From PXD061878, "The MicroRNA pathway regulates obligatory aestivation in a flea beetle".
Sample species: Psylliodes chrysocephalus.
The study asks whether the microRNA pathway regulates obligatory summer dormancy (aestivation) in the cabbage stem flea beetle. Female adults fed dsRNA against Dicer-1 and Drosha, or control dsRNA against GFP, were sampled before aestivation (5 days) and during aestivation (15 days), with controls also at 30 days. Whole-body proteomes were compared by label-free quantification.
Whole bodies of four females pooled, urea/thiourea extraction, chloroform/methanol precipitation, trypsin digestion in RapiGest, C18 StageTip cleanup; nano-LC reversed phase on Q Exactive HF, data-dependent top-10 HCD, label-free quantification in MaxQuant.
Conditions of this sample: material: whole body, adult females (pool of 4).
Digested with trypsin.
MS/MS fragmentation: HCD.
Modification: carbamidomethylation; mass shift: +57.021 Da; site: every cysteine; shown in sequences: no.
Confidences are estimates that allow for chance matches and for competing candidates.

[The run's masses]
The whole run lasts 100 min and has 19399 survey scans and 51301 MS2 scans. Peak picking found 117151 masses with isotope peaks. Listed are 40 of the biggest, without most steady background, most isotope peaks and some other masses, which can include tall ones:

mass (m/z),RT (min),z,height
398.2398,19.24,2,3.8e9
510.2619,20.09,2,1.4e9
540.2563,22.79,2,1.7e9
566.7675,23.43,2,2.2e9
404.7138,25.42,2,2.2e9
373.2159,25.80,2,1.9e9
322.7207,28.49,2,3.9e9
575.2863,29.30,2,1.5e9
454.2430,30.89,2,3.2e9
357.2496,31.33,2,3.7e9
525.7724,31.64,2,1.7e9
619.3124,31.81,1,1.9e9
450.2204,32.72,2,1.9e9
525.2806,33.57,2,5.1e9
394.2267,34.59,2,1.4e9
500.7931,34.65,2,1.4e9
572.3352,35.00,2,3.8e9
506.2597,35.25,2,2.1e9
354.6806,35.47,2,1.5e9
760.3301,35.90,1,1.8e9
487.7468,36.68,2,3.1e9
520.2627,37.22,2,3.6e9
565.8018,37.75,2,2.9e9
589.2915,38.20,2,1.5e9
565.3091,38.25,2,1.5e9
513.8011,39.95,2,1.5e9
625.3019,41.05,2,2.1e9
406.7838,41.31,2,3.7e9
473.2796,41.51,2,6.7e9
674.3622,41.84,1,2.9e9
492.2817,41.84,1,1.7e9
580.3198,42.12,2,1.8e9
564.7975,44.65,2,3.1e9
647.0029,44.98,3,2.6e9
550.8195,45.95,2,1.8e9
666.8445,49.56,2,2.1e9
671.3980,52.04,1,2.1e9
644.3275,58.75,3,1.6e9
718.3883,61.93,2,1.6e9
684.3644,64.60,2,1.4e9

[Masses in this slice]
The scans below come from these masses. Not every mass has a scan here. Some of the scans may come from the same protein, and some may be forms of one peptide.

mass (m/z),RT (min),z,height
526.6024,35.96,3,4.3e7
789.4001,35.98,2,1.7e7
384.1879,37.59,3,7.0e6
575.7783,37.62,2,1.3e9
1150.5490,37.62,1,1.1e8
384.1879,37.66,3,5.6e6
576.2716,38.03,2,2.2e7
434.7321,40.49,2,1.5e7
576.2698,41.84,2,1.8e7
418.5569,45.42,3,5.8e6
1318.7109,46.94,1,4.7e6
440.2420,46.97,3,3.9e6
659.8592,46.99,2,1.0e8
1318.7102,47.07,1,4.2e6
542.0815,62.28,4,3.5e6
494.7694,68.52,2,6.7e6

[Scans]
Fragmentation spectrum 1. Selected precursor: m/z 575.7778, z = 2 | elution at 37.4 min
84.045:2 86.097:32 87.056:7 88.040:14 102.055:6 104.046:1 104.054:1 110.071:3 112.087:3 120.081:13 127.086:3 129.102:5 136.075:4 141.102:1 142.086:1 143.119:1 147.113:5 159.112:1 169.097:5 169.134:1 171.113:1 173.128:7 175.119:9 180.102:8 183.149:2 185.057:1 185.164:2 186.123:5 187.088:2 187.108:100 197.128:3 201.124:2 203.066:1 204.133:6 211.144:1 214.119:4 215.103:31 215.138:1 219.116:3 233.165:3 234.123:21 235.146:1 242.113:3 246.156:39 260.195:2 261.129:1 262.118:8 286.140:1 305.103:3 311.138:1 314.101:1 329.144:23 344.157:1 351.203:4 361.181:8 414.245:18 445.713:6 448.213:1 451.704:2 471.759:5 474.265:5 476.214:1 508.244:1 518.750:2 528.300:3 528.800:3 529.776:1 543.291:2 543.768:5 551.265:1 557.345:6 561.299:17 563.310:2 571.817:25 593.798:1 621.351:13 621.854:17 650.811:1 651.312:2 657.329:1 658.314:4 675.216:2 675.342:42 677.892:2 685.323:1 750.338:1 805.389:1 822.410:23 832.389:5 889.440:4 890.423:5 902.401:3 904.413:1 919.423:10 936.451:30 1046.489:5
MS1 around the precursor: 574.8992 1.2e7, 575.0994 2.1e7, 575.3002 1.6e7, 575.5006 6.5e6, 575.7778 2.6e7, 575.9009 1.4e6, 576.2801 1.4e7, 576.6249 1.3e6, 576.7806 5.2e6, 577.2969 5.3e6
Labelled peaks: 175.119 y1 +R; 246.156 y2 +A; 361.181 y3 +D; 474.265 y4 +L; 561.299 y5 +S; 675.342 y6 +N; 822.410 y7 +F; 936.451 y8 +N; 215.103 b2 +DV; 329.144 b3 +N; 476.214 b4 +F; 344.157 y3-NH3; 543.291 y5-H2O; 657.329 y6-H2O; 658.314 y6-NH3; 805.389 y7-NH3; 919.423 y8-NH3; 311.138 b3-H2O; 88.040 a1; 187.108 a2; 173.128 internal SL-CO; 186.123 internal VN-CO; 201.124 internal SL; 214.119 internal VN; 234.123 internal NF-CO; 262.118 internal NF; 86.097 imm(L/I); 87.056 imm(N); 112.087 imm(R-NH3); 120.081 imm(F)
Call: DVNFNSLDAR - near certain, 99%
Source protein: Uncharacterized protein (PSYICH_LOCUS2143, A0A9P0CI49)

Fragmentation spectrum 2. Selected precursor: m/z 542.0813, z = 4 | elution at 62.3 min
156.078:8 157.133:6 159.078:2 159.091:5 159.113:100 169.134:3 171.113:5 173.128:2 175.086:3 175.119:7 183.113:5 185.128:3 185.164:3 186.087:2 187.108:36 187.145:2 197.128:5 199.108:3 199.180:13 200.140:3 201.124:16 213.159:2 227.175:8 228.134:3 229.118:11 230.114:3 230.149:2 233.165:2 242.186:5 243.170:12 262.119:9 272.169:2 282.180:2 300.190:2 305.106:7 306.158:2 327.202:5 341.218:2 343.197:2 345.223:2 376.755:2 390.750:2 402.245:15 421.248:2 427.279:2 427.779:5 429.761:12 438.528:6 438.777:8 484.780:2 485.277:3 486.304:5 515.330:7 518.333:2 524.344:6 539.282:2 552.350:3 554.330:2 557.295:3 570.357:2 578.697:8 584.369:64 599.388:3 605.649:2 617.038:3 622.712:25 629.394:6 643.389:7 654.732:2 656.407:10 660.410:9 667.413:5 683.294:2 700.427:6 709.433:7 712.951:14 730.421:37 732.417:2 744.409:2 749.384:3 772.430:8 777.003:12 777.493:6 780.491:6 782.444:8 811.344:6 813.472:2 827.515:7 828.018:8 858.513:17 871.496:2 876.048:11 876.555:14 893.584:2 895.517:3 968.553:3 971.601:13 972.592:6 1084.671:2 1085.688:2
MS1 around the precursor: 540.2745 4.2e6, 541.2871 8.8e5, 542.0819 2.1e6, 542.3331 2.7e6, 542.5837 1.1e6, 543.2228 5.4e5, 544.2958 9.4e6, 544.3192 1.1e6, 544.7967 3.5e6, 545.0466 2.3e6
Labelled peaks: 175.119 y1 +R; 345.223 y3 +VA; 402.245 y4 +G; 515.330 y5 +L; 643.389 y6 +Q; 730.421 y7 +S; 858.513 y8 +K; 429.761 y8^2+; 971.601 y9 +I; 486.304 y9^2+; 599.388 y11^2+ +II; 656.407 y12^2+ +N; 712.951 y13^2+ +L; 777.003 y14^2+ +K; 518.333 y14^3+; 827.515 y15^2+ +T; 876.048 y16^2+ +P; 584.369 y16^3+; 622.712 y17^3+ +D; 660.410 y18^3+ +I; 187.108 b2 +SV; 300.190 b3 +I; 484.780 b9^2+; 421.248 y8-NH3^2+; 282.180 b3-H2O; 159.113 a2; 171.113 internal LG; 185.164 internal VI-CO; 199.108 internal PT; 199.180 internal II-CO; 200.140 internal LN-CO; 201.124 internal ID-CO; 213.159 internal VI; 227.175 internal II; 228.134 internal LN; 229.118 internal ID; 230.149 internal TK; 242.186 internal KL; 327.202 internal PTK; 341.218 internal LNI; 554.330 internal PTKLN; 667.413 internal PTKLNI; 485.277 b9^2+ 13C; 828.018 y15^2+ 13C; 876.555 y16^2+ 13C
Call: SVIDPTKLNIIIKSQLGVAR - near certain, 99%
Source protein: Uncharacterized protein (PSYICH_LOCUS2143, A0A9P0CI49)

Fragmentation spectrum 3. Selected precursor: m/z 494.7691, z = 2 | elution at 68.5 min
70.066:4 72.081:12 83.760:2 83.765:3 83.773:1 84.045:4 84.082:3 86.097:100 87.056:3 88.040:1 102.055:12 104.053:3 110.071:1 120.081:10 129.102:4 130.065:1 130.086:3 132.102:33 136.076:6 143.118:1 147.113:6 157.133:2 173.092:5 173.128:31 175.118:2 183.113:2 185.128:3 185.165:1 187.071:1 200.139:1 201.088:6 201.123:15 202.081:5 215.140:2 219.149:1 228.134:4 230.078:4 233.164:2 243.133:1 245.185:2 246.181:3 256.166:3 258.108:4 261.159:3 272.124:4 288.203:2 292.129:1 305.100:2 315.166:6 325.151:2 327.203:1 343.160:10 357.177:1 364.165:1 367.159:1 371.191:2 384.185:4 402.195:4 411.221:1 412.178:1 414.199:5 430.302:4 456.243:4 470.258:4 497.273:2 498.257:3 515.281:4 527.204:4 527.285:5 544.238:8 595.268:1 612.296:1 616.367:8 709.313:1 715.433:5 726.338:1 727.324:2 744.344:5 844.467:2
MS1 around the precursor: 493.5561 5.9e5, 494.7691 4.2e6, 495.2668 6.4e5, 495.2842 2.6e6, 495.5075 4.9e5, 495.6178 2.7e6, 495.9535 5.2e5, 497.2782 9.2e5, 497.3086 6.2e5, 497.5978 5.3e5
Labelled peaks: 132.102 y1 +L; 245.185 y2 +L; 201.123 b2 +SI; 402.195 b4 +SN; 515.281 b5 +L; 744.344 b7 +ND; 456.243 y4-H2O; 183.113 b2-H2O; 384.185 b4-H2O; 497.273 b5-H2O; 498.257 b5-NH3; 612.296 b6-NH3; 726.338 b7-H2O; 727.324 b7-NH3; 173.128 a2; 200.139 internal NL-CO; 202.081 internal SN; 228.134 internal NL; 230.078 internal ND; 315.166 internal ISN; 86.097 imm(L/I); 87.056 imm(N); 88.040 imm(D)
Call: SISNLNDLL - near certain, 98%
Source protein: Sorting nexin (PSYICH_LOCUS5683, A0A9P0CRZ4)
Looks chimeric with: AEAAIAIEVGEALVK [z=3] - 147.113 y1; 201.088 b2; 246.181 y2; 272.124 b3; 343.160 b4; 430.302 y4; 616.367 y6; 715.433 y7

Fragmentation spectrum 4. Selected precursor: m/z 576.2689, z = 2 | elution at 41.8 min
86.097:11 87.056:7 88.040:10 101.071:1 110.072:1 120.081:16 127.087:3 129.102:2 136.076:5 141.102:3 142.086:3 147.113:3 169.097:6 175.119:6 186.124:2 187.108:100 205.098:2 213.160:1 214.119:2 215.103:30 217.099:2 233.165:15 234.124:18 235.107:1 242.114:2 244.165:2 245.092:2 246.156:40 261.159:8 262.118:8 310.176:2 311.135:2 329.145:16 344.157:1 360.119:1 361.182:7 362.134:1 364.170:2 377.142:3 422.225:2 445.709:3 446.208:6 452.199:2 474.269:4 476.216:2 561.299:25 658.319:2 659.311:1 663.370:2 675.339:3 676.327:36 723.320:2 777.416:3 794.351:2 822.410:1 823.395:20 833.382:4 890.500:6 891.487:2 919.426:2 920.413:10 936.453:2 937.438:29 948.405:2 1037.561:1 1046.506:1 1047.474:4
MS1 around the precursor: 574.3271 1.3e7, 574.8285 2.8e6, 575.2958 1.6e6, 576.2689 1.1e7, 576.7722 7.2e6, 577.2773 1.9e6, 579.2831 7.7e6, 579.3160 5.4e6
Against scan 1, this peptide measures about 0.98 Da heavier. Shared peaks include scan 1's b2, b3, b4, y1, y2, y3, y4 and y5. Moved by the same mass: scan 1's y6 to 676.327, y7 to 823.395, y8 to 937.438.
Labelled peaks: 175.119 y1 +R; 246.156 y2 +A; 361.182 y3 +D; 474.269 y4 +L; 561.299 y5 +S; 676.327 y6 +N(+0.98); 823.395 y7 +F; 937.438 y8 +N; 215.103 b2 +DV; 329.145 b3 +N; 476.216 b4 +F; 344.157 y3-NH3; 658.319 y6-H2O; 919.426 y8-H2O; 920.413 y8-NH3; 311.135 b3-H2O; 88.040 a1; 187.108 a2; 186.124 internal VN-CO; 214.119 internal VN; 234.124 internal NF-CO; 262.118 internal NF; 86.097 imm(L/I); 87.056 imm(N); 120.081 imm(F)
Call: DVNFN(+0.98)SLDAR - near certain, 99%
Source protein: Uncharacterized protein (PSYICH_LOCUS2143, A0A9P0CI49)

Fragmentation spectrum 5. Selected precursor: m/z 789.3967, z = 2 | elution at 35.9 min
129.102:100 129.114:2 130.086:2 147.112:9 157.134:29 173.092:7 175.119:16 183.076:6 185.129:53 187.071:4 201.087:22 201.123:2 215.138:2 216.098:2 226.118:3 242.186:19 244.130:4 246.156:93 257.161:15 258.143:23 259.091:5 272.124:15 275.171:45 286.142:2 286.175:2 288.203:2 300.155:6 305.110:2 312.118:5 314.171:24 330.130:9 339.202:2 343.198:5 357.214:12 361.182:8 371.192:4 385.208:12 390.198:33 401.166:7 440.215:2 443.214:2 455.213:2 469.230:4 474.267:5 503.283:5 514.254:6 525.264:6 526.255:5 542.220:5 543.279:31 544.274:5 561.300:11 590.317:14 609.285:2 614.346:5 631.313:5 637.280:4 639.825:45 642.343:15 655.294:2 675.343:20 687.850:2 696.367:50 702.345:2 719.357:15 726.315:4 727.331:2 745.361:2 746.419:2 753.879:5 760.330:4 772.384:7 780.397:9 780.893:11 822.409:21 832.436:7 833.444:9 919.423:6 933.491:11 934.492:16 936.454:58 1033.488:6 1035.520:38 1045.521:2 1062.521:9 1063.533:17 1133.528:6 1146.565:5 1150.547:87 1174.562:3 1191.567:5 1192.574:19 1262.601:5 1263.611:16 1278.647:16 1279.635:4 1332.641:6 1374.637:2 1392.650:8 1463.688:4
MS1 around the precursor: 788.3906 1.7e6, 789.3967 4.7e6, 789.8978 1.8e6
Relative to scan 1, the neutral mass is about 427.24 Da heavier. Recurring here: scan 1's y1, y2, y3, y4, y5, y6, y7 and y8. Moved by the same mass: that scan's b2 to 642.343 (b6 here).
Labelled peaks: 175.119 y1 +R; 246.156 y2 +A; 361.182 y3 +D; 474.267 y4 +L; 561.300 y5 +S; 675.343 y6 +N; 822.409 y7 +F; 936.454 y8 +N; 1035.520 y9 +V; 1150.547 y10 +D; 1278.647 y11 +K; 639.825 y11^2+; 696.367 y12^2+ +I; 753.879 y13^2+ +D; 187.071 b2 +AD; 300.155 b3 +I; 543.279 b5 +KD; 642.343 b6 +V; 1332.641 b12; 702.345 b13^2+ +A; 544.274 y5-NH3; 919.423 y8-NH3; 1133.528 y10-NH3; 631.313 y11-NH3^2+; 687.850 y12-NH3^2+; 745.361 y13-NH3^2+; 525.264 b5-H2O; 526.255 b5-NH3; 614.346 a6; 780.397 precursor-H2O^2+; 780.893 precursor-NH3^2+; 201.123 internal SL; 242.186 internal IK; 244.130 internal KD; 343.198 internal KDV; 357.214 internal DIK; 129.114 imm(R)
Call: ADIKDVNFNSLDAR - near certain, 99%
Source protein: Uncharacterized protein (PSYICH_LOCUS2143, A0A9P0CI49)

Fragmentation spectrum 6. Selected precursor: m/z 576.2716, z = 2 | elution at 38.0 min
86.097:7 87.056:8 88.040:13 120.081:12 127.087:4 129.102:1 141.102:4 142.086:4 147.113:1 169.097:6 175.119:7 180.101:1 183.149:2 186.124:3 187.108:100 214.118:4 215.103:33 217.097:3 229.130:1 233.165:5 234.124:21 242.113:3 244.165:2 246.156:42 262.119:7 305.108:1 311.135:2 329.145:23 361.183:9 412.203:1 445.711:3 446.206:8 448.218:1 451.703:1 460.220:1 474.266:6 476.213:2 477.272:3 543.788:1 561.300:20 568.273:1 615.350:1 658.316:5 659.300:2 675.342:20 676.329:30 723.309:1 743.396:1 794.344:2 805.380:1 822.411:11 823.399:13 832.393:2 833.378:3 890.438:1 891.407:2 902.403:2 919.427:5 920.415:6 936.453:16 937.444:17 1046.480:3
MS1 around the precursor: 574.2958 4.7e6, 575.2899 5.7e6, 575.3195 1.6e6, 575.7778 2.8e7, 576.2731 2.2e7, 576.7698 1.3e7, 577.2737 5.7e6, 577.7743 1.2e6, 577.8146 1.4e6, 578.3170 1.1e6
Same precursor as scan 4, but 4 min earlier. Shared peaks include scan 4's y1, y2, y3, y4, y5, y6, y7 and y8.
Labelled peaks: 175.119 y1 +R; 246.156 y2 +A; 361.183 y3 +D; 474.266 y4 +L; 561.300 y5 +S; 676.329 y6 +N(+0.98); 823.399 y7 +F; 412.203 y7^2+; 937.444 y8 +N; 215.103 b2 +DV; 329.145 b3 +N; 476.213 b4 +F; 229.130 y2-NH3; 658.316 y6-H2O; 659.300 y6-NH3; 805.380 y7-H2O; 919.427 y8-H2O; 920.415 y8-NH3; 460.220 y8-H2O^2+; 311.135 b3-H2O; 88.040 a1; 187.108 a2; 448.218 a4; 186.124 internal VN-CO; 214.118 internal VN; 234.124 internal NF-CO; 262.119 internal NF; 86.097 imm(L/I); 87.056 imm(N); 120.081 imm(F)
Call: DVNFN(+0.98)SLDAR - near certain, 99%
Source protein: Uncharacterized protein (PSYICH_LOCUS2143, A0A9P0CI49)

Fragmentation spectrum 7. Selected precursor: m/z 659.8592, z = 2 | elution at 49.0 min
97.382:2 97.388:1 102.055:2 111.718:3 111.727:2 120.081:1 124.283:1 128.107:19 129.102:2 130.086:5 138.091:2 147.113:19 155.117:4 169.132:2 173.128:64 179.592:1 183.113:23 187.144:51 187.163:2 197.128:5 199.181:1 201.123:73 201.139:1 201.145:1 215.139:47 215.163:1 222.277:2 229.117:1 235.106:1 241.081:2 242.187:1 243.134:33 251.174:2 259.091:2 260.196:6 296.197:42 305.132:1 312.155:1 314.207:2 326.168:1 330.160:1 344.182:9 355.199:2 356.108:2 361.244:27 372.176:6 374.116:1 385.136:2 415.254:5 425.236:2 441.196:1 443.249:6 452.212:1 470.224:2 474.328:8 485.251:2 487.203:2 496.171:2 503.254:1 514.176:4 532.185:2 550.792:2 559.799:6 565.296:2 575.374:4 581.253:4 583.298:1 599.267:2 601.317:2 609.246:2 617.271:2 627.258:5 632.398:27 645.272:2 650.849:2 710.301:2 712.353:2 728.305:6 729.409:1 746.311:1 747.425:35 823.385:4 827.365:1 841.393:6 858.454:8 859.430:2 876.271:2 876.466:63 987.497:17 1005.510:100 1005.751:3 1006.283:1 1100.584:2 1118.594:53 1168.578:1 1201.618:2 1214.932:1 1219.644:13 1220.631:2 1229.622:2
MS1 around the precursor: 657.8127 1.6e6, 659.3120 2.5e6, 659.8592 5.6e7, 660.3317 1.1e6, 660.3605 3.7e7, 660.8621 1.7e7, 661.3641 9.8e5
Labelled peaks: 147.113 y1 +K; 260.196 y2 +I; 361.244 y3 +T; 474.328 y4 +I; 575.374 y5 +T; 632.398 y6 +G; 747.425 y7 +D; 876.466 y8 +E; 1005.510 y9 +E; 503.254 y9^2+; 1118.594 y10 +I; 559.799 y10^2+; 1219.644 y11 +T; 201.123 b2 +VT; 314.207 b3 +I; 443.249 b4 +E; 129.102 y1-H2O; 130.086 y1-NH3; 242.187 y2-H2O; 729.409 y7-H2O; 858.454 y8-H2O; 987.497 y9-H2O; 1100.584 y10-H2O; 550.792 y10-H2O^2+; 1201.618 y11-H2O; 601.317 y11-H2O^2+; 183.113 b2-H2O; 296.197 b3-H2O; 425.236 b4-H2O; 173.128 a2; 415.254 a4; 650.849 precursor-H2O^2+; 187.144 internal TI-CO; 197.128 internal TI-H2O; 215.139 internal TI; 241.081 internal EE-H2O; 243.134 internal IE; 259.091 internal EE; 326.168 internal TIE-H2O; 344.182 internal TIE; 356.108 internal EED-H2O; 372.176 internal IEE; 374.116 internal EED; 487.203 internal IEED; 102.055 imm(E)
Call: VTIEEDGTITIK - near certain, 99%
Source protein: Uncharacterized protein (PSYICH_LOCUS2143, A0A9P0CI49)

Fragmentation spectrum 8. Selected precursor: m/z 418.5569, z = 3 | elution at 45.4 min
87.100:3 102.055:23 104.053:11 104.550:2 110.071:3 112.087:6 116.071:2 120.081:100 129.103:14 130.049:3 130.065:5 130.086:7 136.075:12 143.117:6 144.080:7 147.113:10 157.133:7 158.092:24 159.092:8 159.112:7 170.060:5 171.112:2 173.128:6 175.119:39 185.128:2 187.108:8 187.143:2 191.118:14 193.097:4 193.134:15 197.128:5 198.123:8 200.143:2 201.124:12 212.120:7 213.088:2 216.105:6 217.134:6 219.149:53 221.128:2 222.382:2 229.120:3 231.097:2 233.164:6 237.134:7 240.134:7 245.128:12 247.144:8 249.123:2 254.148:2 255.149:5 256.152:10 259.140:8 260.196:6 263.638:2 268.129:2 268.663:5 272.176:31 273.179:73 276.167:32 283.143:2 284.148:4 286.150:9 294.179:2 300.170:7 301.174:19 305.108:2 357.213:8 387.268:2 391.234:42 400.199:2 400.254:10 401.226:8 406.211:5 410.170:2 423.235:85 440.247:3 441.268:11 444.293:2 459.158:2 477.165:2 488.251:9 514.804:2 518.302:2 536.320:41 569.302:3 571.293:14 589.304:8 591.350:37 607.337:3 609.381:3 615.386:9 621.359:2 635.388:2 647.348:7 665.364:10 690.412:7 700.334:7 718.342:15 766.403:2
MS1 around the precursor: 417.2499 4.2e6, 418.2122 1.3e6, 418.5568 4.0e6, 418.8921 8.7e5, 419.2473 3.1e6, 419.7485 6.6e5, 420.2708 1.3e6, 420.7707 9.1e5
Labelled peaks: 175.119 y1 +R; 276.167 y2 +T; 423.235 y3 +F; 212.120 y3^2+; 536.320 y4 +L; 268.663 y4^2+; 665.364 y5 +E; 766.403 y6 +T; 357.213 b3 +KLD; 488.251 b4 +M; 589.304 b5 +T; 718.342 b6 +E; 158.092 y1-NH3; 259.140 y2-NH3; 406.211 y3-NH3; 518.302 y4-H2O; 647.348 y5-H2O; 571.293 b5-H2O; 286.150 b5-H2O^2+; 700.334 b6-H2O; 201.124 internal LD-CO; 213.088 internal TE-H2O; 221.128 internal FT-CO; 229.120 internal LD; 231.097 internal TE; 249.123 internal FT; 477.165 internal DMTE; 102.055 imm(E); 104.053 imm(M); 112.087 imm(R-NH3); 120.081 imm(F)
Call: KLDMTELFTR - near certain, 99%
Source protein: MYND-type domain-containing protein (PSYICH_LOCUS2665, A0A9P0CNN4)

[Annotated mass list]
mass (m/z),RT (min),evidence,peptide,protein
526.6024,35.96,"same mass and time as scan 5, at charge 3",ADIKDVNFNSLDAR,Uncharacterized protein (A0A9P0CI49)
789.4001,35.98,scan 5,ADIKDVNFNSLDAR,Uncharacterized protein (A0A9P0CI49)
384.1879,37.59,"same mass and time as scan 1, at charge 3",DVNFNSLDAR,Uncharacterized protein (A0A9P0CI49)
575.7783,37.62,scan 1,DVNFNSLDAR,Uncharacterized protein (A0A9P0CI49)
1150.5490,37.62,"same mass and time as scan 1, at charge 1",DVNFNSLDAR,Uncharacterized protein (A0A9P0CI49)
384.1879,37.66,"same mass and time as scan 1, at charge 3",DVNFNSLDAR,Uncharacterized protein (A0A9P0CI49)
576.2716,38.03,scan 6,DVNFN(+0.98)SLDAR,Uncharacterized protein (A0A9P0CI49)
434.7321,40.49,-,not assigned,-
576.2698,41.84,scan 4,DVNFN(+0.98)SLDAR,Uncharacterized protein (A0A9P0CI49)
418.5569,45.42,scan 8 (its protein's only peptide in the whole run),KLDMTELFTR,MYND-type domain-containing protein (A0A9P0CNN4) (rests on one peptide)
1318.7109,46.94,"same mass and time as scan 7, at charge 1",VTIEEDGTITIK,Uncharacterized protein (A0A9P0CI49)
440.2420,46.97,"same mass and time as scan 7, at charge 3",VTIEEDGTITIK,Uncharacterized protein (A0A9P0CI49)
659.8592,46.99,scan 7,VTIEEDGTITIK,Uncharacterized protein (A0A9P0CI49)
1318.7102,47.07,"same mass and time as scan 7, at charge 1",VTIEEDGTITIK,Uncharacterized protein (A0A9P0CI49)
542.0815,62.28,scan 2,SVIDPTKLNIIIKSQLGVAR,Uncharacterized protein (A0A9P0CI49)
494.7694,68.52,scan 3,SISNLNDLL,Sorting nexin (A0A9P0CRZ4)

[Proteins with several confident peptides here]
- Scans 1, 2, 4, 5, 6 and 7: 4 peptides of Uncharacterized protein (PSYICH_LOCUS2143, A0A9P0CI49). These scans cover residues 24-35, 47-66 and 74-87 of its 372 residues.